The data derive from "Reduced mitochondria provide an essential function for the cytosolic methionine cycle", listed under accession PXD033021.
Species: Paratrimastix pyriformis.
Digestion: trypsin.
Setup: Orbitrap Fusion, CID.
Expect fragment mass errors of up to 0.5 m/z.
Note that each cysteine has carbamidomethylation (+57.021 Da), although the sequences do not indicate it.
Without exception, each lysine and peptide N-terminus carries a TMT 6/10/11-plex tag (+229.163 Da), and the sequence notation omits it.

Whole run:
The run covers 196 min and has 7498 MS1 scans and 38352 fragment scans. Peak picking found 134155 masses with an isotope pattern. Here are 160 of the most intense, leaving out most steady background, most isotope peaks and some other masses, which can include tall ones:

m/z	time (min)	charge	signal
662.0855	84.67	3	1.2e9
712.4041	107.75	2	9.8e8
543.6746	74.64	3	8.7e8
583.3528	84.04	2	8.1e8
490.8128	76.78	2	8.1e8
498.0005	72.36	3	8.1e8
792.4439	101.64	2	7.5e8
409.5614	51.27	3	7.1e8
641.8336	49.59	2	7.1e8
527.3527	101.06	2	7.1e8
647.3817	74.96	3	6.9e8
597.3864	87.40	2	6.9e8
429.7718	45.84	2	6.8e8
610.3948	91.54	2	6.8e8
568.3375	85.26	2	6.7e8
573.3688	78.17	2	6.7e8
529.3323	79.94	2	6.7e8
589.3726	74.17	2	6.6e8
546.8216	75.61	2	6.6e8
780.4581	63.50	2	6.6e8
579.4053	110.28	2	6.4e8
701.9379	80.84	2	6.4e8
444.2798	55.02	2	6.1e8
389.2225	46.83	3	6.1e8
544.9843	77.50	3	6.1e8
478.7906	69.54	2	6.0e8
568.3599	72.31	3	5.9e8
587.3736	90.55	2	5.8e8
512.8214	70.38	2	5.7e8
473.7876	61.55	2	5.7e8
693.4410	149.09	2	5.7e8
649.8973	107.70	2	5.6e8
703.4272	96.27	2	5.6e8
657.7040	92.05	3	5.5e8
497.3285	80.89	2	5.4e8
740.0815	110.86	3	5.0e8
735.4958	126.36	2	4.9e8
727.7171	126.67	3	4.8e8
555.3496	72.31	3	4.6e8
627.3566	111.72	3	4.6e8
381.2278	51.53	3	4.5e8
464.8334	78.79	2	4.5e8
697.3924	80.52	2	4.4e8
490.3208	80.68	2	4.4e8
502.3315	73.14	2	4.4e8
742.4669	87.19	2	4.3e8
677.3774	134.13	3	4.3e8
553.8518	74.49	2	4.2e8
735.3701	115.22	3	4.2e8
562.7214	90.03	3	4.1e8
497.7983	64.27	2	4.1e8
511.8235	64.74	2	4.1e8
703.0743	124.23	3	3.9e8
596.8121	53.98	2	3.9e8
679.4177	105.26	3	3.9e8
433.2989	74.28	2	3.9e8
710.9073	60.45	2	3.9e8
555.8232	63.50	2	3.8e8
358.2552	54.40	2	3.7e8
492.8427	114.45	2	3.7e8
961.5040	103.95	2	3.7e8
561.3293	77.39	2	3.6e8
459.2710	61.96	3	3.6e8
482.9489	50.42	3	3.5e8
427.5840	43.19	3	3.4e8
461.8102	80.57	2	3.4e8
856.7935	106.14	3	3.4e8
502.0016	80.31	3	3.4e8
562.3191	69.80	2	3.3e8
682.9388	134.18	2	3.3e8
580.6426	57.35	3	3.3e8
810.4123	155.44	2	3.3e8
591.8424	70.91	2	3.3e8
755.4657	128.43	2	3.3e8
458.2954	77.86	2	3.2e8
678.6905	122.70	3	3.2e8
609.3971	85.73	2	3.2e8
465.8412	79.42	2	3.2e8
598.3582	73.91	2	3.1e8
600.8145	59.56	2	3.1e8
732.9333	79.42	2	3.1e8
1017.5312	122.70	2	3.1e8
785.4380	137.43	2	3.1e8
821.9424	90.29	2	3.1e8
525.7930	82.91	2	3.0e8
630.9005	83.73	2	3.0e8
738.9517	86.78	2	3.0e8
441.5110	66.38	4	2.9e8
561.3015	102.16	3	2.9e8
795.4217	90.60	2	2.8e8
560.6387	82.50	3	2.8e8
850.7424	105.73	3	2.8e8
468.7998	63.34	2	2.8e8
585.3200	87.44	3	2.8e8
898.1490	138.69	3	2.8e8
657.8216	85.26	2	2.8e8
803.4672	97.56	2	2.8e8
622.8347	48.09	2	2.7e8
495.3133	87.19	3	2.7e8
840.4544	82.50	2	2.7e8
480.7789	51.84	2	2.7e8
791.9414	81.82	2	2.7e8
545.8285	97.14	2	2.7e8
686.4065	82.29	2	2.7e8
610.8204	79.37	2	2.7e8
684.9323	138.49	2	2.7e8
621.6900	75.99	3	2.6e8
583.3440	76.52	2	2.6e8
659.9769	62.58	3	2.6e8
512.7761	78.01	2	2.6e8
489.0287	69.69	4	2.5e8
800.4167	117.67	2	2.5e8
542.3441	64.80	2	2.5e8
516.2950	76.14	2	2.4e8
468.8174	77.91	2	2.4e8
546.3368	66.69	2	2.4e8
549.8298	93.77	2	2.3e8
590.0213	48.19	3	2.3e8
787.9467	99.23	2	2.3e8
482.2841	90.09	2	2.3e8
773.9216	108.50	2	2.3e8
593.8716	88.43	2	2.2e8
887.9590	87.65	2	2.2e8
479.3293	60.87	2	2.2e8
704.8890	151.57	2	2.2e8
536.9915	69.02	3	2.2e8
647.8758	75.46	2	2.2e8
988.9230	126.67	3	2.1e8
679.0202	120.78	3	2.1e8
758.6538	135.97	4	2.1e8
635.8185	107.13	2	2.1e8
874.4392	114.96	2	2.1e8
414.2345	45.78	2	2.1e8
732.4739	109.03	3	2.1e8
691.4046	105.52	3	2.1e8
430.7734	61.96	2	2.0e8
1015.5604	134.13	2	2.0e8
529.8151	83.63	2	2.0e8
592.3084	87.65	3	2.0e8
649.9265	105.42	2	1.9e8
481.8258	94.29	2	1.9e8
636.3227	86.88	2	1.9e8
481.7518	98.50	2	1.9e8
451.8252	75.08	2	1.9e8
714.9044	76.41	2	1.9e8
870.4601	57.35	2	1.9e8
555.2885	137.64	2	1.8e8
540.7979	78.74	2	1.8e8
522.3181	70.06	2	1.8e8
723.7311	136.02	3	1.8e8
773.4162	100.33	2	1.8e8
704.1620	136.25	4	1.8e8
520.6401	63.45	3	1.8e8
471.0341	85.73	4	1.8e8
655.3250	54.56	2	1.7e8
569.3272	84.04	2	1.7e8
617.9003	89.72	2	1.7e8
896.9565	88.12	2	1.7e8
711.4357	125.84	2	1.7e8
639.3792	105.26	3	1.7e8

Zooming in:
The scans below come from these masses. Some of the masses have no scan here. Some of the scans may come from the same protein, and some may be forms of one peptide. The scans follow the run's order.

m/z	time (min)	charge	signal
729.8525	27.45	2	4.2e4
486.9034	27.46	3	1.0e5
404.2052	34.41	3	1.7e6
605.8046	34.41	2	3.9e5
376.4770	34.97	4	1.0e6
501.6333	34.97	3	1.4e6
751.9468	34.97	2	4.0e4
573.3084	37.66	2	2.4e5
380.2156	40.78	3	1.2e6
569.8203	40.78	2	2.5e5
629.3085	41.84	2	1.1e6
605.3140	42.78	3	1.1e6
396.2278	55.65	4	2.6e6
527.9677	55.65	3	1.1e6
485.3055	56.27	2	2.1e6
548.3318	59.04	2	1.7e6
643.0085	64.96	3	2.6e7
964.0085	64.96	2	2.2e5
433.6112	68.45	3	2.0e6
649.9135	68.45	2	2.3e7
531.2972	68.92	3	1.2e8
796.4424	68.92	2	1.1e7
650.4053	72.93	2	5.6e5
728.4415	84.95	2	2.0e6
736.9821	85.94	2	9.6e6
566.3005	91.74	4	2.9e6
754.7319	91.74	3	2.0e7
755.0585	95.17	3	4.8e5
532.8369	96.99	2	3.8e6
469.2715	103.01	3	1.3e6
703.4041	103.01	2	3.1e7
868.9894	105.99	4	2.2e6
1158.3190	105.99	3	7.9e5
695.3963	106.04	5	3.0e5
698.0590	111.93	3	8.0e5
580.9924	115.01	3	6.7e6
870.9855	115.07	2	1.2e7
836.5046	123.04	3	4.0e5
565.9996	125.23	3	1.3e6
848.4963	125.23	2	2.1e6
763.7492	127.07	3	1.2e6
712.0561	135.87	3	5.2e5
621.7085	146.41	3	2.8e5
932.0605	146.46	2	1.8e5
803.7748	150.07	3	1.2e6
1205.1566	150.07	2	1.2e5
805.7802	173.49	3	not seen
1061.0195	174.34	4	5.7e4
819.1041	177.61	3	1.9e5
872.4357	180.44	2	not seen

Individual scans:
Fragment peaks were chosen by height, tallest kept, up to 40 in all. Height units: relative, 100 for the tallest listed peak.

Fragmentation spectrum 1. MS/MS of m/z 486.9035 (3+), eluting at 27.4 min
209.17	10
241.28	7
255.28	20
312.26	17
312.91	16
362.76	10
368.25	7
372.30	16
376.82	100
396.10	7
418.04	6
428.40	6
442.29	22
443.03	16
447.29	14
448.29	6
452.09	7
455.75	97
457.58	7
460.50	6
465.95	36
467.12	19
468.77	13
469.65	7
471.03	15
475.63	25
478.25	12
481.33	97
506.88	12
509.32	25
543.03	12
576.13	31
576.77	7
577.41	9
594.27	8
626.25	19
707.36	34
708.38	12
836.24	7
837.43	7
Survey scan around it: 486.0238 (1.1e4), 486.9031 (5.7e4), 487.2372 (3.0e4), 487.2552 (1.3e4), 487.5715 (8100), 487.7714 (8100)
Peak labels: b5^2+ 376.82 | y6 707.36 | y5 576.13 | y8^2+ 475.63 | b3 509.32 | b6^2+ 442.29 | b3^2+ 255.28 | b4^2+ 312.26 | b2 372.30 | y4 447.29 | y6 isotope 708.38 | b7^2+ 506.88 | y4 isotope 448.29
Proposed peptide: AAHNEMEANSR
Posterior probability: 0.99
From: VWFA domain-containing protein (PAPYR_3525, A0ABQ8USZ3)

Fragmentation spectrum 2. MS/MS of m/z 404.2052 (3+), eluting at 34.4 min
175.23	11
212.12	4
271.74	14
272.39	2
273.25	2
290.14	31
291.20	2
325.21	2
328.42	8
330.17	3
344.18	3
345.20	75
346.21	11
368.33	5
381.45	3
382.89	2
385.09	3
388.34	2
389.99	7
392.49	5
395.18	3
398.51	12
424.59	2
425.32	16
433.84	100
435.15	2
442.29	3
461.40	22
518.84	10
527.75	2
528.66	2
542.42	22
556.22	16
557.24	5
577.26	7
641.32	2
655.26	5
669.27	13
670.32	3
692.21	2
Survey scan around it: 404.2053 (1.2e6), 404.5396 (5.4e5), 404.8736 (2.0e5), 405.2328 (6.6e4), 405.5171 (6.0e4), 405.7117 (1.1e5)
Peak labels: y7^2+ 433.84 | b1 345.20 | y2 290.14 | y4 542.42 | b6^2+ 461.40 | b3 556.22 | y4^2+ 271.74 | b4 669.27 | p-18^3+ 398.51 | y1 175.23 | b7^2+ 518.84 | y5^2+ 328.42 | b3 isotope 557.24 | y5 655.26 | b4 isotope 670.32 | y6^2+ 385.09 | b2 442.29
Proposed peptide: DPNLHDDR
Posterior probability: 0.99
From: WWE domain-containing protein (PAPYR_10033, A0ABQ8UAN2)

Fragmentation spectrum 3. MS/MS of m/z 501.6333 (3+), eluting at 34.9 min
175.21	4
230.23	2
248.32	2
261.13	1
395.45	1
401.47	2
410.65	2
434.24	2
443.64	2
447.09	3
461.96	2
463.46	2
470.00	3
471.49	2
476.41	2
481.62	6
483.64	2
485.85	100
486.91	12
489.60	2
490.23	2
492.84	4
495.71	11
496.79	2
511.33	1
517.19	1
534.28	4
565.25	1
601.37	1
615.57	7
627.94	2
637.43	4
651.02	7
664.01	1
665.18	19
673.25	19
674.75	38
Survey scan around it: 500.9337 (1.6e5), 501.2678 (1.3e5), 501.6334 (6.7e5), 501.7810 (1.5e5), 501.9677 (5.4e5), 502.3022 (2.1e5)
Peak labels: b8^2+ 665.18 | p-18^3+ 495.71 | b7^2+ 615.57 | y4 534.28 | y1 175.21 | b5-18^2+ 476.41
Proposed peptide: GSHTKPYVR
Posterior probability: 0.98
From: 60S ribosomal protein L18-2 (PAPYR_6502, A0ABQ8UIS3)

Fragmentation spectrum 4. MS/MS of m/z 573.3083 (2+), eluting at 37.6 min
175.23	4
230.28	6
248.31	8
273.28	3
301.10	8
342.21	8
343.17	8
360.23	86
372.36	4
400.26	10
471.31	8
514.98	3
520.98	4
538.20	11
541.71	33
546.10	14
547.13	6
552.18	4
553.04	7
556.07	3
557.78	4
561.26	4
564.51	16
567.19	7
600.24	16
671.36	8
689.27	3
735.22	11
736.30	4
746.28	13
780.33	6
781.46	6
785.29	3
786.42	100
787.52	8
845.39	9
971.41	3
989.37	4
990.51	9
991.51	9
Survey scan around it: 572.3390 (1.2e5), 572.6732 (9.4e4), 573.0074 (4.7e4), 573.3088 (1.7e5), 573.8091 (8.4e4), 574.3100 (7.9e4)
Peak labels: b6 786.42 | y3 360.23 | p-18^2+ 564.51 | b4 600.24 | y5 546.10 | y7 746.28 | b2 400.26 | y8 845.39 | b5 671.36 | y3-18 342.21 | b6 isotope 787.52 | b3 471.31 | b1 301.10 | y5 isotope 547.13 | y1 175.23 | a2 372.36 | a1 273.28 | b8 971.41
Proposed peptide: AVAEADQGR
Posterior probability: 0.99
From: Nucleolar protein 11 C-terminal domain-containing protein (PAPYR_7972, A0ABQ8UBL1)

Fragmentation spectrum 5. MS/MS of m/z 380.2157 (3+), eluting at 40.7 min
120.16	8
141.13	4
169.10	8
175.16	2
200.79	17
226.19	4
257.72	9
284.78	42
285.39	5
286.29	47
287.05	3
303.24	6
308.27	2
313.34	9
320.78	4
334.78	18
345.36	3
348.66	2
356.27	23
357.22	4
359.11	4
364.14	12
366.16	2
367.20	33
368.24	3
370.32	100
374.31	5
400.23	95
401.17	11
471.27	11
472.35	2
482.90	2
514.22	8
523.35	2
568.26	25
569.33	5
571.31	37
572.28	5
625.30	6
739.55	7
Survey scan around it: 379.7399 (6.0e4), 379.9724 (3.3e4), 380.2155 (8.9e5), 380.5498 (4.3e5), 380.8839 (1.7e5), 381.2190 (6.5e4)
Peak labels: b5^2+ 370.32 | y4 400.23 | b3^2+ 286.29 | y6^2+ 284.78 | b3 571.31 | b1 367.20 | y6 568.26 | b4^2+ 334.78 | y4^2+ 200.79 | y5 471.27 | y4 isotope 401.17 | b2^2+ 257.72 | y7^2+ 313.34 | F immonium 120.16 | b2 514.22 | b5 739.55 | y3 303.24 | y7 625.30 | b3 isotope 572.28 | y6 isotope 569.33 | b1 isotope 368.24 | b8^2+ 482.90 | y1 175.16 | y5 isotope 472.35
Proposed peptide: HFGPAPGAR
Posterior probability: 0.99
From: 60S ribosomal protein L18-2 (PAPYR_6502, A0ABQ8UIS3)

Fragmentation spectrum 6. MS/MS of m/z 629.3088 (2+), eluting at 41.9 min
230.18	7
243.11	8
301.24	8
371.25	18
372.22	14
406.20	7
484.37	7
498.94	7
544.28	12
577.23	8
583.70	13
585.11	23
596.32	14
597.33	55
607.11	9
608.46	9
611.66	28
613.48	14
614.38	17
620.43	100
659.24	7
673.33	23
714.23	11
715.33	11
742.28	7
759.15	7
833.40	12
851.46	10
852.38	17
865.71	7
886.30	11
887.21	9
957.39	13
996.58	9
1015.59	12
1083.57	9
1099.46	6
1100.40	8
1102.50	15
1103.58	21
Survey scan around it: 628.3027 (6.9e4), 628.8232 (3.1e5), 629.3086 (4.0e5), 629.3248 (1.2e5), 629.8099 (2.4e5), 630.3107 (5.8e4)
Peak labels: p-18^2+ 620.43 | b5 673.33 | y4 585.11 | b2 372.22 | y8 957.39 | b6 833.40 | b4 544.28 | y5 714.23 | y7 886.30 | b8 1083.57 | b7 996.58 | b1 301.24
Proposed peptide: AATAECYSR
Posterior probability: 0.99
From: WWE domain-containing protein (PAPYR_10033, A0ABQ8UAN2)

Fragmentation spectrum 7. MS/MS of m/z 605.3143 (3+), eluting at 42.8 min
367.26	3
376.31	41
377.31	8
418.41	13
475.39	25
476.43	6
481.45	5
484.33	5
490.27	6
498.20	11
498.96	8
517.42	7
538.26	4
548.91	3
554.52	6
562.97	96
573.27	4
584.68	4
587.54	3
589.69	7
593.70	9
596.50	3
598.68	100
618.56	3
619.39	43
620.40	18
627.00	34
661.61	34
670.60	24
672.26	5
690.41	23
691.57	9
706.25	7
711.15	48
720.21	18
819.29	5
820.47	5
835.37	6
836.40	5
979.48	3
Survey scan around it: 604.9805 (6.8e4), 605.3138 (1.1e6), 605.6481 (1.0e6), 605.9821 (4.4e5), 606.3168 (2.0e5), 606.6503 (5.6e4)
Peak labels: b9^2+ 598.68 | b8^2+ 562.97 | y4 619.39 | y1 376.31 | b10^2+ 627.00 | y2 475.39 | b11^2+ 670.60 | y5 690.41 | b12^2+ 720.21 | y4 isotope 620.40 | b6^2+ 418.41 | b7^2+ 498.20 | y5 isotope 691.57 | y1 isotope 377.31 | b5 706.25 | b6 835.37 | y7^2+ 490.27 | y2 isotope 476.43 | b3 538.26 | y7 979.48 | b1 367.26
Proposed peptide: HNGPAECEAGSVK
Posterior probability: 0.99
From: WWE domain-containing protein (PAPYR_10033, A0ABQ8UAN2)

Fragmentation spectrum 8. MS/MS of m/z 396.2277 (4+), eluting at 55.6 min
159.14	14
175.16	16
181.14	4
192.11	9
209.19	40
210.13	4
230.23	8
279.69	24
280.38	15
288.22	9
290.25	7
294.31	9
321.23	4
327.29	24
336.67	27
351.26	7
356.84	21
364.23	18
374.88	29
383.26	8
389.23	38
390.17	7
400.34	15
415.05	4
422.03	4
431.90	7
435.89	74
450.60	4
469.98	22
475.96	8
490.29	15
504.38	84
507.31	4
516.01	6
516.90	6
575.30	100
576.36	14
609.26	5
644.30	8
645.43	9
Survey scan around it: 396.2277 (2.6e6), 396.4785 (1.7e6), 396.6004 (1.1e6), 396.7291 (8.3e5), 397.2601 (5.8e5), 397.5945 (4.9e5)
Peak labels: y4 575.30 | b5^2+ 504.38 | b4^2+ 435.89 | y3 389.23 | b5^3+ 336.67 | y5^2+ 356.84 | y1 175.16 | b3^2+ 400.34 | W immonium 159.14 | y4 isotope 576.36 | y4^2+ 288.22 | b1^2+ or y7-18^3+ 294.31 | y3 isotope 390.17 | y2 290.25
Proposed peptide: KPDAHWVDR
Posterior probability: 0.99
From: Nucleolar protein 11 C-terminal domain-containing protein (PAPYR_7972, A0ABQ8UBL1)

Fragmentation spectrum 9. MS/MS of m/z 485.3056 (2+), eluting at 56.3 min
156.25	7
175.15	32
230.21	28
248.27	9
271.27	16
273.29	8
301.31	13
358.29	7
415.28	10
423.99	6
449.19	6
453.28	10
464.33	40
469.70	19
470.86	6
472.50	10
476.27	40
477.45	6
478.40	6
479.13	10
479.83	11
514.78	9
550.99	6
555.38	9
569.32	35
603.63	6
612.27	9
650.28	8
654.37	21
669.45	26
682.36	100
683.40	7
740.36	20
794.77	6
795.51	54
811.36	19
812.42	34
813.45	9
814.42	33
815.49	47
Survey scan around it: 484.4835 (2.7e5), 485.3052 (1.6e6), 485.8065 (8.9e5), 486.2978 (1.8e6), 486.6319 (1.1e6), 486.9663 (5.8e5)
Peak labels: b6 682.36 | b7 795.51 | p-18^2+ 476.27 | b5 569.32 | y1 175.15 | y7 669.45 | y2-17 271.27 | b1 301.31 | b3 415.28 | y6 612.27 | y5 555.38 | a1 273.29 | b6 isotope 683.40 | b2 358.29
Proposed peptide: AGGPGIIR
Posterior probability: 0.99
From: WWE domain-containing protein (PAPYR_10033, A0ABQ8UAN2)

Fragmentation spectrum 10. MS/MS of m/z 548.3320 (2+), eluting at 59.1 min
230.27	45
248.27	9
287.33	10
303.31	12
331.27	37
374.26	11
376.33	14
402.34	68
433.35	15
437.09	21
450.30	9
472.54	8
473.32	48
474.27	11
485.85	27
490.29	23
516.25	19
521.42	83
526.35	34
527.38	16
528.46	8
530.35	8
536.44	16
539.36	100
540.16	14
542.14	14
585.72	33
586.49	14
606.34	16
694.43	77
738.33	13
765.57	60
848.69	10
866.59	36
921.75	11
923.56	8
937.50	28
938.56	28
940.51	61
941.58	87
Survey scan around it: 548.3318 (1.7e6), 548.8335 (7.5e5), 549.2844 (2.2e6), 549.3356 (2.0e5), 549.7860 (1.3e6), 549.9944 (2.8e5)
Peak labels: p-18^2+ 539.36 | a3 521.42 | y5 694.43 | b2 402.34 | y6 765.57 | y3-17 473.32 | b1 331.27 | y3 490.29 | b4 606.34 | y2 433.35 | y1 376.33 | a1 303.31 | a2 374.26 | y3-17 isotope 474.27 | y3-18 472.54 | y4-17 530.35
Proposed peptide: TAFGGGK
Posterior probability: 0.70
From: 40S ribosomal protein S24 (PAPYR_10156, A0ABQ8UAR0), if the peptide is right

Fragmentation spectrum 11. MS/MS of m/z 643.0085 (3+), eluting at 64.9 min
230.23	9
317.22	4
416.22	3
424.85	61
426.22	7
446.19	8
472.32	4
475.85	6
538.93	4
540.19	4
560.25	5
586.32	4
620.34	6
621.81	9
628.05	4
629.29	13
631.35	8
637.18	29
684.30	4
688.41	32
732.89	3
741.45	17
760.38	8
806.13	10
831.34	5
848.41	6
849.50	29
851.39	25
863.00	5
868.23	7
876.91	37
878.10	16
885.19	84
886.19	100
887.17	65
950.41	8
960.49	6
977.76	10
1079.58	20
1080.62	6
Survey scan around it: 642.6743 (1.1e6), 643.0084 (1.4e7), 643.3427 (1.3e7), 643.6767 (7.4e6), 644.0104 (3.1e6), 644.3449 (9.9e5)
Peak labels: y5^2+ 424.85 | b11^2+ 876.91 | b4 688.41 | p-18^3+ 637.18 | b5 851.39 | b7 1079.58 | y10^2+ 741.45 | y3-17 629.29 | y6 977.76 | y11^2+ 806.13 | b6 950.41 | y4-17 760.38 | b2 446.19 | y8^2+ 620.34 | b7 isotope 1080.62 | b6^2+ 475.85 | y6-17 960.49 | y5 848.41 | b3 560.25 | y7^2+ 538.93 | y9^2+ 684.30 | b1 317.22 | b7^2+ 540.19
Proposed peptide: SENQYVEAMNKR
Posterior probability: 0.99
From: PUB domain-containing protein (PAPYR_6778, A0ABQ8UED5)

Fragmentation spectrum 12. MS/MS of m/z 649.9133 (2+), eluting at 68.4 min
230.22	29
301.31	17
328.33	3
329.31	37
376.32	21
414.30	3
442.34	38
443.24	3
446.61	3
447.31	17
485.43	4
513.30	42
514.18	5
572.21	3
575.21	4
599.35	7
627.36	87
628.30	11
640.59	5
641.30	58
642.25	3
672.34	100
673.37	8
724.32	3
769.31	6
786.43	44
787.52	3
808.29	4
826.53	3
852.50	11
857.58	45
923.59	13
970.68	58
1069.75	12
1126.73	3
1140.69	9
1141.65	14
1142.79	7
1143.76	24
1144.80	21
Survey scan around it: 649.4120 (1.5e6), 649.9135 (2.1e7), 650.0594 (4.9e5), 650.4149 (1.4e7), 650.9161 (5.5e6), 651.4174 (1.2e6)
Peak labels: y4 672.34 | b4 627.36 | p-18^2+ 641.30 | y7 970.68 | y6 857.58 | y5 786.43 | b3 513.30 | b2 442.34 | b1 329.31 | y1 376.32 | a1 301.31 | y2 447.31 | b7 923.59 | b6 852.50 | b4 isotope 628.30 | y4 isotope 673.37 | a4 599.35 | y5-17 769.31 | b3 isotope 514.18 | y3 575.21 | a3 485.43 | y5 isotope 787.52 | a2 414.30 | b5 724.32 | b2 isotope 443.24
Proposed peptide: VLANPQAK
Posterior probability: 0.99
From: PUB domain-containing protein (PAPYR_6778, A0ABQ8UED5)

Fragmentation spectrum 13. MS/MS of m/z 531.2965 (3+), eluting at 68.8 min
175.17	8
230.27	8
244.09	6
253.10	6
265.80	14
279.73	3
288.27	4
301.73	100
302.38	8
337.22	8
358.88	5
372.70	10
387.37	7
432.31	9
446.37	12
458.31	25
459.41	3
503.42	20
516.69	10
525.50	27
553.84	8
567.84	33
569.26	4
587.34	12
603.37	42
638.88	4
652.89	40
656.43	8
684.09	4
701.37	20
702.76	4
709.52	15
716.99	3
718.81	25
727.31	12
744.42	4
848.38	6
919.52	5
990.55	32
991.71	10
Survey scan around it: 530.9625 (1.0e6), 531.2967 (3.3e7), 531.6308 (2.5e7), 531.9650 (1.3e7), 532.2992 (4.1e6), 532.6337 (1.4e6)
Peak labels: b3^2+ 301.73 | b9^2+ 603.37 | b10^2+ 652.89 | b8^2+ 567.84 | y9 990.55 | p-18^3+ 525.50 | y4 458.31 | b7^2+ 503.42 | y6 701.37 | b11^2+ 709.52 | y5 587.34 | b5-17 727.31 | b6^2+ 446.37 | y9 isotope 991.71 | b5^2+ 372.70 | b4^2+ 337.22 | b4-17 656.43 | y1 175.17 | y3 387.37 | y7 848.38 | b2^2+ 244.09 | y8 919.52 | b5 744.42 | y5-18 569.26 | y2 288.27
Proposed peptide: RTDAAFNEAVLR
Posterior probability: 0.99
From: 60S ribosomal protein L18-2 (PAPYR_6502, A0ABQ8UIS3)

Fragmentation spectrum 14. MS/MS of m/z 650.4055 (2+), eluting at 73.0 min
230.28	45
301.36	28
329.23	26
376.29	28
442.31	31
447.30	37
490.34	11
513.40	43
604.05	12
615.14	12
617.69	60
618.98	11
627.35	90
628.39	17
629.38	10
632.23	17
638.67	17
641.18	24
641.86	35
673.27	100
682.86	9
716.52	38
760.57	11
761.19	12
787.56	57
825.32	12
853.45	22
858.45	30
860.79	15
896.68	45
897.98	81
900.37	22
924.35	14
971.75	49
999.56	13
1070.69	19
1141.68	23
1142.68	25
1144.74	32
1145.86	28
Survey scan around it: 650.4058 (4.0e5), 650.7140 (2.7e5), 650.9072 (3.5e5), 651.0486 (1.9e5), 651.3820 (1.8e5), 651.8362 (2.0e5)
Against scan 12, the neutral mass is about 0.98 Da heavier. Shared peaks include scan 12's b1, b2, b3, b4, y1 and y2.
Peak labels: y4 673.27 | b4 627.35 | y5 787.56 | y7 971.75 | b3 513.40 | y2 447.30 | p-18^2+ 641.86 | b2 442.31 | y6 858.45 | y1 376.29 | a1 301.36 | b1 329.23 | b6 853.45 | b4 isotope 628.39
Proposed peptide: VLANPQ[Deamidated]AK
Posterior probability: 0.98
From: PUB domain-containing protein (PAPYR_6778, A0ABQ8UED5)

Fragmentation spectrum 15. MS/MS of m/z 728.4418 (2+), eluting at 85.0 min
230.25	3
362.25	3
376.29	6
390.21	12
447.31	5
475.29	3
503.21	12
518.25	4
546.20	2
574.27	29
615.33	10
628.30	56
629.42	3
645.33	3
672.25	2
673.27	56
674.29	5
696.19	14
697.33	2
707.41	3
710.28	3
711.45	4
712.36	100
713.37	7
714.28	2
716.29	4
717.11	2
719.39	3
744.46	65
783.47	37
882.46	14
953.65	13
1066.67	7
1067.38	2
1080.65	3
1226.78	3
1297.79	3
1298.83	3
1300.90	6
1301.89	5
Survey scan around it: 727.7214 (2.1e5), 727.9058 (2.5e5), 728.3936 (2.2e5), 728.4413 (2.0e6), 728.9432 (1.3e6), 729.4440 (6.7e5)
Peak labels: y5 712.36 | b5 744.46 | b4 673.27 | y6 783.47 | b3 574.27 | y7 882.46 | y8 953.65 | b1 390.21 | b2 503.21 | y4 615.33 | y5 isotope 713.37 | y9 1066.67 | y1 376.29 | y2 447.31 | b4 isotope 674.29 | y3 518.25 | p-18^2+ 719.39 | a4 645.33 | a2 475.29 | a1 362.25 | b9 1080.65 | a3 546.20
Proposed peptide: CLAVAPPAAK
Posterior probability: 0.99
From: Nucleolar protein 11 C-terminal domain-containing protein (PAPYR_7972, A0ABQ8UBL1)

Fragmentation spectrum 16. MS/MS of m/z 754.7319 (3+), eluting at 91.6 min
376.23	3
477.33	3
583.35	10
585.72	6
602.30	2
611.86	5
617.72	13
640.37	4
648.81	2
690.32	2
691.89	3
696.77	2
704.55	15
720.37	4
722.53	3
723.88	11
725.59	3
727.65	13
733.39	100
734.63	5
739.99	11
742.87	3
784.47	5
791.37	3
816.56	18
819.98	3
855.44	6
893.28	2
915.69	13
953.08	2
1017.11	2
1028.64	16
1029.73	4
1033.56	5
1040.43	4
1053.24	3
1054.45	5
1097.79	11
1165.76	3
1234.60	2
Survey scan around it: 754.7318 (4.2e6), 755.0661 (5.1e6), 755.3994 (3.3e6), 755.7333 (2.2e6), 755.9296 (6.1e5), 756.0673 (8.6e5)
Peak labels: b5 816.56 | b7 1028.64 | b11^2+ 704.55 | b6 915.69 | y9^2+ 617.72 | y11^2+ 723.88 | y8 1097.79 | b12^2+ 739.99 | b8^2+ 583.35 | y5 855.44 | b9^2+ 611.86 | y4 784.47 | b10^2+ 640.37 | b7 isotope 1029.73 | y7 1040.43 | b13^2+ 819.98 | b8 1165.76 | y2 477.33 | y1 376.23 | b3 602.30 | y9 1234.60 | y15^2+ 953.08
Proposed peptide: QMIVDVIHGGQACM[Oxidation]TK
Posterior probability: 0.99
From: 40S ribosomal protein S24 (PAPYR_10156, A0ABQ8UAR0)

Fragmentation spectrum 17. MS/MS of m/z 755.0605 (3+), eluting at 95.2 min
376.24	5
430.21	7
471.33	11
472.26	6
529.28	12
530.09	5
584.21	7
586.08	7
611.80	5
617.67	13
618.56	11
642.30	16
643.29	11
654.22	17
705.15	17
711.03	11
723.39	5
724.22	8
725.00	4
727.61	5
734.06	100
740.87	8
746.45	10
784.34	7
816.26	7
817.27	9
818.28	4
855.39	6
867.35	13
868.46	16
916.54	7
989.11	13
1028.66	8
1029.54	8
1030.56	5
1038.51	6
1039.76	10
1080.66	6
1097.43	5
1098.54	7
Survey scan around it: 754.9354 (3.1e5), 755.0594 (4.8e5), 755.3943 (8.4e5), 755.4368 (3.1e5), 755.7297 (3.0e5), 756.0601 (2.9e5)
Against scan 16, the neutral mass is about 0.99 Da heavier. Recurring here: scan 16's y1, y4, y5, y8 and y9^2+.
Peak labels: b11^2+ 705.15 | y9^2+ 617.67 | b5 817.27 | b7 1029.54 | y4 784.34 | b6 916.54 | y5 855.39 | b7 isotope 1030.56 | y8 1097.43 | y1 376.24 | b5 isotope 818.28
Proposed peptide: Q[Deamidated]MIVDVIHGGQACM[Oxidation]TK
Posterior probability: 0.55
Also possible: QMIVDVIHGGQ[Deamidated]ACM[Oxidation]TK, 0.15
The doubt is over which residue is modified.
From: 40S ribosomal protein S24 (PAPYR_10156, A0ABQ8UAR0), if the peptide is right

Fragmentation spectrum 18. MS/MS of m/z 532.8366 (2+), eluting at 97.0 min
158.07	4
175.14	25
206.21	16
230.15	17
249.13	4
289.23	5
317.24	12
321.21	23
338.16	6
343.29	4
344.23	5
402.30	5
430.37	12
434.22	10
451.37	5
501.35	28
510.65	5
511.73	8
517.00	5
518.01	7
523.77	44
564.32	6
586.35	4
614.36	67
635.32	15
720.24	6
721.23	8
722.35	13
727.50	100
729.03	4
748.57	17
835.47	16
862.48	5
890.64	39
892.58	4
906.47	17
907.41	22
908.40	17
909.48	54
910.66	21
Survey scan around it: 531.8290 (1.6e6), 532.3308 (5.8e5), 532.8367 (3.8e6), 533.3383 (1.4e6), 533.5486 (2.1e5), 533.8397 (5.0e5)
Peak labels: b5 727.50 | b4 614.36 | p-18^2+ 523.77 | b6 890.64 | b3 501.35 | y1 175.14 | y2-17 321.21 | y6 748.57 | y5 635.32 | b2 430.37 | b1 317.24 | y3-17 434.22 | y4 564.32 | y2 338.16 | y3 451.37 | a2 402.30 | a1 289.23 | y1-17 158.07 | a4 586.35
Proposed peptide: SLALLYR
Posterior probability: 0.99
From: K+ channel tetramerization subfamily protein (PAPYR_6868, A0ABQ8UI80)

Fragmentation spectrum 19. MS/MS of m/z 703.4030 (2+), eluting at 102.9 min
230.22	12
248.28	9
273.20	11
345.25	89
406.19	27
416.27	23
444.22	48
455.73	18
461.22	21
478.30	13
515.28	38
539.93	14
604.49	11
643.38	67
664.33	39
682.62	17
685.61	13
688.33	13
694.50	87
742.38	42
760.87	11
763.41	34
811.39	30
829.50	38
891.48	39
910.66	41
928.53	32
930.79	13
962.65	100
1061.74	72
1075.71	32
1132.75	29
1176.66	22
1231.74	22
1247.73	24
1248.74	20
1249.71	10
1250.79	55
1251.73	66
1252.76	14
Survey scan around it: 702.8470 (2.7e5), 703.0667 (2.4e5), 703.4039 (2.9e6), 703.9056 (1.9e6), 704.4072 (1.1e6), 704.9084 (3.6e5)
Peak labels: y9 962.65 | b1 345.25 | p-18^2+ 694.50 | y10 1061.74 | b4 643.38 | b2 444.22 | b5 742.38 | y6 664.33 | y8 891.48 | b6 829.50 | b3 515.28 | y7 763.41 | b8 1075.71 | b7 928.53 | b6-18 811.39 | b9 1132.75 | a2 416.27 | b10 1231.74 | y4-17 461.22 | y4 478.30
Proposed peptide: DVAQVSVFGVR
Posterior probability: 0.99
From: 40S ribosomal protein S24 (PAPYR_10156, A0ABQ8UAR0)

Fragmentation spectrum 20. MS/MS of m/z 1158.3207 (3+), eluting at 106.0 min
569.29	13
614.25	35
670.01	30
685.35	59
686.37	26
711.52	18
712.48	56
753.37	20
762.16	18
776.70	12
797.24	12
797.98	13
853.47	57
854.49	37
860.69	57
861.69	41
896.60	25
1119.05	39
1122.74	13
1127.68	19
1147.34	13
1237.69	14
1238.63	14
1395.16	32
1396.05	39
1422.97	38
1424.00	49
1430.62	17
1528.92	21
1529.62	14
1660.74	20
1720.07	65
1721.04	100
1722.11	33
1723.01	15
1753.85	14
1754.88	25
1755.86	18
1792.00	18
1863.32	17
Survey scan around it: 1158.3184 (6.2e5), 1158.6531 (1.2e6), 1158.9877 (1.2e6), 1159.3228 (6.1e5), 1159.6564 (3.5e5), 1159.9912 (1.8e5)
Peak labels: y15 1720.07 | b5 685.35 | y15^2+ 860.69 | b7 853.47 | y21^2+ 1119.05 | y12 1422.97 | b7 isotope 854.49 | b4 614.25 | y27^2+ 1395.16 | b12^2+ 670.01 | b5 isotope 686.37 | y9 1127.68 | y28^2+ 1430.62 | b11 1237.69 | b17 1753.85 | y5 569.29 | b10 1122.74 | y13^2+ 776.70
Proposed peptide: STPVAPAPTADTTTAAAPAEPVVGGSKPLALR
Posterior probability: 0.90
From: Nucleolar protein 11 C-terminal domain-containing protein (PAPYR_7972, A0ABQ8UBL1)

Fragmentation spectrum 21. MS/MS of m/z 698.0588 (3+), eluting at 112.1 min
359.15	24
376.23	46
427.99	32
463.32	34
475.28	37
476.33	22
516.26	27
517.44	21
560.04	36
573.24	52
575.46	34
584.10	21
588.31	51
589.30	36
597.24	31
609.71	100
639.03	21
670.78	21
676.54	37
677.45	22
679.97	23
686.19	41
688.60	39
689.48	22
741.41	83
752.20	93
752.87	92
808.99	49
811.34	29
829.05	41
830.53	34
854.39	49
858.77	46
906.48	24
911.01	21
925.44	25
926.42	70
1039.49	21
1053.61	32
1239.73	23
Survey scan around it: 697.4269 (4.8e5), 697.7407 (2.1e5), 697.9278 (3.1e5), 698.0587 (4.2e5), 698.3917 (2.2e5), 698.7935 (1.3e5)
Peak labels: b5 741.41 | y8 926.42 | b3 573.24 | y16^3+ 588.31 | b6 854.39 | y12^2+ 676.54 | b8 1053.61 | y5 597.24 | y7 811.34 | b7 925.44 | y3 359.15 | y9 1039.49 | b9^2+ or y10^2+ 584.10 | b15^2+ 911.01
Proposed peptide: TEIPALAQLDLTTHSPR
Posterior probability: 0.99
From: non-specific serine/threonine protein kinase (PAPYR_2438, A0ABQ8US70)

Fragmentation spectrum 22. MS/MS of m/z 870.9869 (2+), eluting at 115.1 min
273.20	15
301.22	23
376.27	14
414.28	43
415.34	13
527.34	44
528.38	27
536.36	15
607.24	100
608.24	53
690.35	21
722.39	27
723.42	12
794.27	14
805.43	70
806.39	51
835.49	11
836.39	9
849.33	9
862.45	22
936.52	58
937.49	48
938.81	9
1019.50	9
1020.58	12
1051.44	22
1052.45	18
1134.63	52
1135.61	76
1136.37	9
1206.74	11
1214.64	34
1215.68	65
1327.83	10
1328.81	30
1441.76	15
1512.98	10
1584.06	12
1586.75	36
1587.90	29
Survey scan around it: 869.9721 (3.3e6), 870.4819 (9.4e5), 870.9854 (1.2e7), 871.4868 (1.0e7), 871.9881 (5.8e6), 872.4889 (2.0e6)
Peak labels: y3 607.24 | b5 805.43 | y6 936.52 | y3 isotope 608.24 | b8 1134.63 | b3 527.34 | b2 414.28 | y8 1214.64 | y4 722.39 | b1 301.22 | y7 1051.44 | b4 690.35 | y7 isotope 1052.45 | y2 536.36 | a1 273.20 | y1 376.27 | b2 isotope 415.34 | y4 isotope 723.42 | y5 835.49 | y9 1327.83 | b7 1019.50
Proposed peptide: ALIYDTLDACK
Posterior probability: 0.99
From: 40S ribosomal protein S24 (PAPYR_10156, A0ABQ8UAR0)

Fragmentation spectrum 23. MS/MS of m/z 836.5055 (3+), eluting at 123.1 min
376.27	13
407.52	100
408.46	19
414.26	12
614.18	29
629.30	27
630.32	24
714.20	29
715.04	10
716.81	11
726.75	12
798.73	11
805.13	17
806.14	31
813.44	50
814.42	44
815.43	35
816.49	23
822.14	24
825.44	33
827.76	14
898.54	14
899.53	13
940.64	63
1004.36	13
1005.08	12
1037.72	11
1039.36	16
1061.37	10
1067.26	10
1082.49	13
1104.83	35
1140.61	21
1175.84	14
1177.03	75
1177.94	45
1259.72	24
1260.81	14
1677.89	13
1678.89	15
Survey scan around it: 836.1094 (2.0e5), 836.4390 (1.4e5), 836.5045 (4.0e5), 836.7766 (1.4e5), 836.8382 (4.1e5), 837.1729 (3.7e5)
Peak labels: y9^2+ 614.18 | y11^2+ 714.20 | b4 629.30 | y6 898.54 | y16^2+ 1004.36 | y1 376.27 | y7-17 1037.72
Proposed peptide: ASLQPLLEAEATRPLALQK
Posterior probability: 0.45
From: KIF-binding protein (PAPYR_7300, A0ABQ8UHD1), if the peptide is right

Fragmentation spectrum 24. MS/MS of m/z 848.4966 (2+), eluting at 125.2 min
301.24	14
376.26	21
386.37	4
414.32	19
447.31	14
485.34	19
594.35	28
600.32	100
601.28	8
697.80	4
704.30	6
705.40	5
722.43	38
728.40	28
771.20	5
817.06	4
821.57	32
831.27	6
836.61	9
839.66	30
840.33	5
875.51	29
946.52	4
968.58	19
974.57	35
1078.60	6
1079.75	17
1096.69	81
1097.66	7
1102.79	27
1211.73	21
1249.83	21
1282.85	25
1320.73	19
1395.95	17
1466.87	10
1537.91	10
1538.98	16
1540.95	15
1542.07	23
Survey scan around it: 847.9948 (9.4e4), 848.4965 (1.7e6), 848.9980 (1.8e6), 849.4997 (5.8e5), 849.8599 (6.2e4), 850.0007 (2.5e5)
Peak labels: b4 600.32 | y7 1096.69 | y4 722.43 | b7 974.57 | y5 821.57 | p-18^2+ 839.66 | b6 875.51 | b5 728.40 | y3 594.35 | b8 1102.79 | y9 1282.85 | b9 1249.83 | y1 376.26 | y8 1211.73 | y6 968.58 | b2 414.32 | b10 1320.73 | b3 485.34 | y10 1395.95 | y2 447.31 | b1 301.24 | b4 isotope 601.28 | y7 isotope 1097.66 | y4-18 704.30 | y7-18 1078.60 | a7 946.52 | a2 386.37
Proposed peptide: ALADQFVQFAK
Posterior probability: 0.99
From: PUB domain-containing protein (PAPYR_6778, A0ABQ8UED5)

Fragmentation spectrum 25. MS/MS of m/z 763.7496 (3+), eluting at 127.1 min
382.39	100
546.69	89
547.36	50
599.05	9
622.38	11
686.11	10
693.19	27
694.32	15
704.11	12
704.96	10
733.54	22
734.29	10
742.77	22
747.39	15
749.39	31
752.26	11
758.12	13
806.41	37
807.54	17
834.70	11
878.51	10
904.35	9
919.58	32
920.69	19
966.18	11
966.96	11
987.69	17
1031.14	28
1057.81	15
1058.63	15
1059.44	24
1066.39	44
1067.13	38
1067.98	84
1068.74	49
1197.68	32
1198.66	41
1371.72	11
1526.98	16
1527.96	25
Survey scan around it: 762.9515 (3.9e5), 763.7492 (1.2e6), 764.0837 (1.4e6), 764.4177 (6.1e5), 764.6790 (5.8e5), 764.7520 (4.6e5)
Peak labels: y4^2+ 382.39 | y7^2+ 546.69 | b6 806.41 | b7 919.58 | b9 1197.68 | b5 693.19 | y10-18^2+ 733.54 | y10^2+ 742.77 | b7 isotope 920.69 | b6 isotope 807.54 | b12 1526.98 | b5 isotope 694.32 | p-18^3+ 758.12 | y12^2+ 834.70 | b4 622.38 | y9^2+ 686.11 | y5 878.51
Proposed peptide: STGFALIYDTLDACKR
Posterior probability: 0.99
From: 40S ribosomal protein S24 (PAPYR_10156, A0ABQ8UAR0)

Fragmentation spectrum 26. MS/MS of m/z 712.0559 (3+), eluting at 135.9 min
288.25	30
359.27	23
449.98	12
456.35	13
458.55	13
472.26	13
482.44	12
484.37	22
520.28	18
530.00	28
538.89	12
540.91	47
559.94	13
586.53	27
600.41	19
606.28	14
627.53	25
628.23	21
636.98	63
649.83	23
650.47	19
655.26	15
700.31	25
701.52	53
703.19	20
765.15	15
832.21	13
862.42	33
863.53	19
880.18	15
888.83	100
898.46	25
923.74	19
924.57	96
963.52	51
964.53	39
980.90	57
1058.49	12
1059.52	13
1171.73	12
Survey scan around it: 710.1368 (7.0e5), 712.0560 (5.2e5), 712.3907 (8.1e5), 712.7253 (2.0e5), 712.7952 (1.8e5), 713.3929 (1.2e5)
Peak labels: b14^2+ 888.83 | b10^2+ 636.98 | b16^2+ 980.90 | b11-18^2+ 701.52 | y8 963.52 | y8 isotope 964.53 | y7 862.42 | y2 288.25 | b8^2+ or y9-18^2+ 530.00 | b9^2+ 586.53 | b7 898.46 | y3 359.27 | y5 600.41 | y7 isotope 863.53 | b13^2+ 832.21 | y4 472.26 | b2 456.35 | y8^2+ 482.44 | b8 1058.49 | y9^2+ 538.89 | b9 1171.73
Proposed peptide: IIQAGGECITFDQLALR
Posterior probability: 0.99
From: 60S ribosomal protein L18-2 (PAPYR_6502, A0ABQ8UIS3)

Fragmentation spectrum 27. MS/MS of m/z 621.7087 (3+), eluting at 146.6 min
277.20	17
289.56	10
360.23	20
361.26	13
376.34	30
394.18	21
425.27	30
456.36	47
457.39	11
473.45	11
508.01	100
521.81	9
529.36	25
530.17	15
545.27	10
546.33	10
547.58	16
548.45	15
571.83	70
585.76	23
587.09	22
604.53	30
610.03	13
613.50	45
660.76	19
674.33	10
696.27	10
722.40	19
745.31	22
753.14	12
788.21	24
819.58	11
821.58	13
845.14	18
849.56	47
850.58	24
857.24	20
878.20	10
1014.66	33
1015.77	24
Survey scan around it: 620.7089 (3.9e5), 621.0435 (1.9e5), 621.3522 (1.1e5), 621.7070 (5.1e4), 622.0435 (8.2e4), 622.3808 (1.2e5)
Peak labels: y9^2+ 508.01 | y10^2+ 571.83 | b6 849.56 | b2 456.36 | y9 1014.66 | b6 isotope 850.58 | b13^2+ 788.21 | y9 isotope 1015.77 | b9^2+ 587.09 | y3 360.23 | b10^2+ 660.76 | b14^2+ 845.14 | a6 821.58 | y4 473.45 | b2 isotope 457.39 | b11^2+ 696.27 | y6-17 674.33
Proposed peptide: LIPPAQPILM[Oxidation]ALANR
Posterior probability: 0.90
From: Nucleolar protein 11 C-terminal domain-containing protein (PAPYR_7972, A0ABQ8UBL1)

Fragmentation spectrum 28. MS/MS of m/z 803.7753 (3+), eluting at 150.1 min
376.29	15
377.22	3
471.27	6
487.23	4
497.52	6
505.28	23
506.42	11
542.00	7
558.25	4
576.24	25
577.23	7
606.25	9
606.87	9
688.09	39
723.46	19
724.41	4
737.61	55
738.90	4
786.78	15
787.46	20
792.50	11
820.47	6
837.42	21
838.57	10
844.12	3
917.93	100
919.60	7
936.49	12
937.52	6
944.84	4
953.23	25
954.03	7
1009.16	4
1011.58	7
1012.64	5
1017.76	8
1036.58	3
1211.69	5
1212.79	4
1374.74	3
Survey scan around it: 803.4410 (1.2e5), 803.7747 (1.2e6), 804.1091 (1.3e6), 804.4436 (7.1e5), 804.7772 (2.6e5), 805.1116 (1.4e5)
Peak labels: b15^2+ 917.93 | b12^2+ 737.61 | b11^2+ 688.09 | b16^2+ 953.23 | y3 576.24 | y2 505.28 | y5 837.42 | y4 723.46 | y1 376.29 | b13^2+ 786.78 | y6 936.49 | y5 isotope 838.57 | b10^2+ 606.25 | b8 1011.58 | b9^2+ 542.00 | y3 isotope 577.23 | y6 isotope 937.52 | b2 471.27 | y5-17 820.47 | b8 isotope 1012.64 | b10 1211.69 | y3-18 558.25 | y4 isotope 724.41 | y2-18 487.23 | b10 isotope 1212.79 | y1 isotope 377.22 | b11 1374.74 | b14^2+ 844.12
Proposed peptide: QLPGGETVAEYVVNFAEK
Posterior probability: 0.99
From: WWE domain-containing protein (PAPYR_10033, A0ABQ8UAN2)

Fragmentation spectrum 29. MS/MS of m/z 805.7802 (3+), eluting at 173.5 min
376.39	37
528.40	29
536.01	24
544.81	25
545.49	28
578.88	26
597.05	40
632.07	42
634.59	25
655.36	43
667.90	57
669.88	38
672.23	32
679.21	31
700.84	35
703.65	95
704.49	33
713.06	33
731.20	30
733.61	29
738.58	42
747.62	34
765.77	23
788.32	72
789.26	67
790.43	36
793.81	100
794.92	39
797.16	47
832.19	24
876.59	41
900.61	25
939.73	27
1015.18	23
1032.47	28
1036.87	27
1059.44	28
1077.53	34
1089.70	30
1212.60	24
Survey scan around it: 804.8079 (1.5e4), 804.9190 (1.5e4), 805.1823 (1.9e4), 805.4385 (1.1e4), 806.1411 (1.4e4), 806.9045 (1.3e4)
Peak labels: -
Proposed peptide: no peptide assigned

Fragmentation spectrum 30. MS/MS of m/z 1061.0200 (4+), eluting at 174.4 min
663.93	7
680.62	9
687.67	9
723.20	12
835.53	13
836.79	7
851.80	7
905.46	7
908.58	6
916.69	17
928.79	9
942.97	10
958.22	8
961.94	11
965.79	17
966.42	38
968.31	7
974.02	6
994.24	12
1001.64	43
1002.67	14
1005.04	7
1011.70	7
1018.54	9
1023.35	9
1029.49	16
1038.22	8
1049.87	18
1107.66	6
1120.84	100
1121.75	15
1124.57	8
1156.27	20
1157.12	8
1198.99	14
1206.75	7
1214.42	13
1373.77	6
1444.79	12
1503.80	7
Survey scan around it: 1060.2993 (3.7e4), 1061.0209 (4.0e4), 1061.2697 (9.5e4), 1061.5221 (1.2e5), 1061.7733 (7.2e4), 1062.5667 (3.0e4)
Peak labels: y20^2+ 1120.84 | b16^2+ 1001.64 | y7 966.42 | y21^2+ 1156.27 | b14^2+ 916.69 | b11 1444.79 | y9 1124.57 | b10 1373.77 | y9-17 1107.66
Proposed peptide: EVTVQEEEEAAEEEVAPADESLFDGALASVDAFSAK
Posterior probability: 0.60
From: Uncharacterized protein (PAPYR_3394, A0ABQ8UMH3), if the peptide is right

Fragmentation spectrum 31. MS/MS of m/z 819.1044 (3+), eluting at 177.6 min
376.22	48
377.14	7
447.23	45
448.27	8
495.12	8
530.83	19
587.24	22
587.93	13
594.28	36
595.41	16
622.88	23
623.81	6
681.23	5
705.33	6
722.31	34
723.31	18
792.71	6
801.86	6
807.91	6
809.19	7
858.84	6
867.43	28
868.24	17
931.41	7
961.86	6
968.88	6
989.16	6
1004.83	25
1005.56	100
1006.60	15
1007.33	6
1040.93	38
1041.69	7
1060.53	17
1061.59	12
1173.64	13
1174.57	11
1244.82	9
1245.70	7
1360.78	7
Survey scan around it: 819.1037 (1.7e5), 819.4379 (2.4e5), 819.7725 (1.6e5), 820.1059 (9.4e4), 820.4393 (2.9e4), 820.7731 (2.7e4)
Compared with scan 24, this peptide measures about 759.31 Da heavier. Recurring here: scan 24's y1, y2, y3 and y4. Moved by the same mass: that scan's b1 to 1060.53 (b7 here), b2 to 1173.64 (b8 here), b3 to 1244.82 (b9 here).
Peak labels: y1 376.22 | y2 447.23 | b16^2+ 1040.93 | y3 594.28 | y4 722.31 | b13^2+ 867.43 | b15^2+ 1004.83 | b9^2+ 622.88 | b8^2+ 587.24 | b7^2+ 530.83 | y4 isotope 723.31 | b7 1060.53 | y3 isotope 595.41 | b8 1173.64 | b7 isotope 1061.59 | b8 isotope 1174.57 | b9 1244.82 | y2 isotope 448.27 | b9 isotope 1245.70 | b14^2+ 931.41 | y1 isotope 377.14 | y4-17 705.33
Proposed peptide: Q[Deamidated]LEEMQALADQFVQFAK
Posterior probability: 0.60
Also possible: QLEEMQ[Deamidated]ALADQFVQFAK, 0.35
The doubt is over which residue is modified.
From: PUB domain-containing protein (PAPYR_6778, A0ABQ8UED5)

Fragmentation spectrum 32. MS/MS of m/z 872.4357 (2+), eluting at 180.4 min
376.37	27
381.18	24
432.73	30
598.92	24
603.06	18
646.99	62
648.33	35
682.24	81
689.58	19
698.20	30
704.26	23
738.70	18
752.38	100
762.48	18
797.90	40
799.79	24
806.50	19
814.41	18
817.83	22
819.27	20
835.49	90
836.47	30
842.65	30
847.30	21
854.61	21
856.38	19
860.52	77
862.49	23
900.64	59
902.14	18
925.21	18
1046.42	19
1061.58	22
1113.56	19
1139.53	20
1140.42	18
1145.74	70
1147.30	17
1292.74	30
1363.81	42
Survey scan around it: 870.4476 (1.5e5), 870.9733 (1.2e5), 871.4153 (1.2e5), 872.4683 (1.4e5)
Peak labels: b8 1145.74 | b10 1363.81 | y6 698.20 | b9 1292.74 | y3 381.18
Proposed peptide: FQVAELEVFACAM
Posterior probability: 0.75
From: a variant or close relative of K+ channel tetramerization subfamily protein (PAPYR_6868, A0ABQ8UI80), if the peptide is right

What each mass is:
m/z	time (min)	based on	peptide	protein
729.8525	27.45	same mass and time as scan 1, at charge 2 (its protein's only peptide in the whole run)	AAHNEMEANSR	VWFA domain-containing protein (A0ABQ8USZ3) (rests on one peptide)
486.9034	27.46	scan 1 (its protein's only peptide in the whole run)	AAHNEMEANSR	VWFA domain-containing protein (A0ABQ8USZ3) (rests on one peptide)
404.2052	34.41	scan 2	DPNLHDDR	WWE domain-containing protein (A0ABQ8UAN2)
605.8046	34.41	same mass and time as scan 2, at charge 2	DPNLHDDR	WWE domain-containing protein (A0ABQ8UAN2)
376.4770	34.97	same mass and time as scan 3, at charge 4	GSHTKPYVR	60S ribosomal protein L18-2 (A0ABQ8UIS3)
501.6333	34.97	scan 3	GSHTKPYVR	60S ribosomal protein L18-2 (A0ABQ8UIS3)
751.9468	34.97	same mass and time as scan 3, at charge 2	GSHTKPYVR	60S ribosomal protein L18-2 (A0ABQ8UIS3)
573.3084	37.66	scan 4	AVAEADQGR	Nucleolar protein 11 C-terminal domain-containing protein (A0ABQ8UBL1)
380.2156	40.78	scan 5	HFGPAPGAR	60S ribosomal protein L18-2 (A0ABQ8UIS3)
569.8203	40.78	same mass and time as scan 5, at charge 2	HFGPAPGAR	60S ribosomal protein L18-2 (A0ABQ8UIS3)
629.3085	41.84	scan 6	AATAECYSR	WWE domain-containing protein (A0ABQ8UAN2)
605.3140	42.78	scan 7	HNGPAECEAGSVK	WWE domain-containing protein (A0ABQ8UAN2)
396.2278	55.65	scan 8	KPDAHWVDR	Nucleolar protein 11 C-terminal domain-containing protein (A0ABQ8UBL1)
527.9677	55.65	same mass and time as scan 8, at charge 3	KPDAHWVDR	Nucleolar protein 11 C-terminal domain-containing protein (A0ABQ8UBL1)
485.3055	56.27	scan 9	AGGPGIIR	WWE domain-containing protein (A0ABQ8UAN2)
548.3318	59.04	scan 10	TAFGGGK (uncertain)	40S ribosomal protein S24 (A0ABQ8UAR0), if the peptide is right
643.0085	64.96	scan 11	SENQYVEAMNKR	PUB domain-containing protein (A0ABQ8UED5)
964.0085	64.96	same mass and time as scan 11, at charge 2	SENQYVEAMNKR	PUB domain-containing protein (A0ABQ8UED5)
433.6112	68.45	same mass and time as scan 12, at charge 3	VLANPQAK	PUB domain-containing protein (A0ABQ8UED5)
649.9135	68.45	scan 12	VLANPQAK	PUB domain-containing protein (A0ABQ8UED5)
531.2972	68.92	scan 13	RTDAAFNEAVLR	60S ribosomal protein L18-2 (A0ABQ8UIS3)
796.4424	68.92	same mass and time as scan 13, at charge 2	RTDAAFNEAVLR	60S ribosomal protein L18-2 (A0ABQ8UIS3)
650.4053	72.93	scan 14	VLANPQ[Deamidated]AK	PUB domain-containing protein (A0ABQ8UED5)
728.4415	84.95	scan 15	CLAVAPPAAK	Nucleolar protein 11 C-terminal domain-containing protein (A0ABQ8UBL1)
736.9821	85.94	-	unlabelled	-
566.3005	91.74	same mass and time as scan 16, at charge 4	QMIVDVIHGGQACM[Oxidation]TK	40S ribosomal protein S24 (A0ABQ8UAR0)
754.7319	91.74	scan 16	QMIVDVIHGGQACM[Oxidation]TK	40S ribosomal protein S24 (A0ABQ8UAR0)
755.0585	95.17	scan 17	Q[Deamidated]MIVDVIHGGQACM[Oxidation]TK (uncertain)	40S ribosomal protein S24 (A0ABQ8UAR0), if the peptide is right
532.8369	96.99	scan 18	SLALLYR	K+ channel tetramerization subfamily protein (A0ABQ8UI80)
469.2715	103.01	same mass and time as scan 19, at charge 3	DVAQVSVFGVR	40S ribosomal protein S24 (A0ABQ8UAR0)
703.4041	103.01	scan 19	DVAQVSVFGVR	40S ribosomal protein S24 (A0ABQ8UAR0)
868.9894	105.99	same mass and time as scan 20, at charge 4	STPVAPAPTADTTTAAAPAEPVVGGSKPLALR	Nucleolar protein 11 C-terminal domain-containing protein (A0ABQ8UBL1)
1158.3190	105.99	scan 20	STPVAPAPTADTTTAAAPAEPVVGGSKPLALR	Nucleolar protein 11 C-terminal domain-containing protein (A0ABQ8UBL1)
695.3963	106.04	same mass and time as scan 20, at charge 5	STPVAPAPTADTTTAAAPAEPVVGGSKPLALR	Nucleolar protein 11 C-terminal domain-containing protein (A0ABQ8UBL1)
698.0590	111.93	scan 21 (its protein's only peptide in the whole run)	TEIPALAQLDLTTHSPR	non-specific serine/threonine protein kinase (A0ABQ8US70) (rests on one peptide)
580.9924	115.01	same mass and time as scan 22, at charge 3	ALIYDTLDACK	40S ribosomal protein S24 (A0ABQ8UAR0)
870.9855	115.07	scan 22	ALIYDTLDACK	40S ribosomal protein S24 (A0ABQ8UAR0)
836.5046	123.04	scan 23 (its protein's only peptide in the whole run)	ASLQPLLEAEATRPLALQK (only a guess)	KIF-binding protein (A0ABQ8UHD1), if the peptide is right (rests on one peptide)
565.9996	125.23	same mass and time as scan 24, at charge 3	ALADQFVQFAK	PUB domain-containing protein (A0ABQ8UED5)
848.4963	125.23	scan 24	ALADQFVQFAK	PUB domain-containing protein (A0ABQ8UED5)
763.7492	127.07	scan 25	STGFALIYDTLDACKR	40S ribosomal protein S24 (A0ABQ8UAR0)
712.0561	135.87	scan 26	IIQAGGECITFDQLALR	60S ribosomal protein L18-2 (A0ABQ8UIS3)
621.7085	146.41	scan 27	LIPPAQPILM[Oxidation]ALANR	Nucleolar protein 11 C-terminal domain-containing protein (A0ABQ8UBL1)
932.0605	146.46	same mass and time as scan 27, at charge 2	LIPPAQPILM[Oxidation]ALANR	Nucleolar protein 11 C-terminal domain-containing protein (A0ABQ8UBL1)
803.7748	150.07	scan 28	QLPGGETVAEYVVNFAEK	WWE domain-containing protein (A0ABQ8UAN2)
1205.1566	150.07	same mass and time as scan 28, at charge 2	QLPGGETVAEYVVNFAEK	WWE domain-containing protein (A0ABQ8UAN2)
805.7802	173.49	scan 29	unlabelled	-
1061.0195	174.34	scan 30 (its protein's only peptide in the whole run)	EVTVQEEEEAAEEEVAPADESLFDGALASVDAFSAK (uncertain)	Uncharacterized protein (A0ABQ8UMH3), if the peptide is right (rests on one peptide)
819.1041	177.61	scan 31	Q[Deamidated]LEEMQALADQFVQFAK (site uncertain)	PUB domain-containing protein (A0ABQ8UED5)
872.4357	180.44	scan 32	FQVAELEVFACAM (uncertain)	a variant or close relative of K+ channel tetramerization subfamily protein (A0ABQ8UI80), if the peptide is right

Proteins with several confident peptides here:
- Scans 2, 6, 7, 9 and 28: 5 peptides of WWE domain-containing protein (PAPYR_10033, A0ABQ8UAN2). These scans cover residues 99-107, 246-276, 293-300 and 344-351 of its 656 residues.
- Scans 3, 5, 13 and 26: 4 peptides of 60S ribosomal protein L18-2 (PAPYR_6502, A0ABQ8UIS3). These scans cover residues 116-127, 189-205 and 227-244 of its 304 residues.
- Scans 4, 8, 15, 20 and 27: 5 peptides of Nucleolar protein 11 C-terminal domain-containing protein (PAPYR_7972, A0ABQ8UBL1). These scans cover residues 11-51 and 71-104 of its 367 residues.
- Scans 11, 12, 14, 24 and 31: 4 peptides of PUB domain-containing protein (PAPYR_6778, A0ABQ8UED5). These scans cover residues 12-23, 64-80 and 119-126 of its 296 residues.
- Scans 16, 19, 22 and 25: 4 peptides of 40S ribosomal protein S24 (PAPYR_10156, A0ABQ8UAR0). These scans cover residues 45-60, 75-85 and 93-108 of its 162 residues. Scans 10 and 17 may belong here too.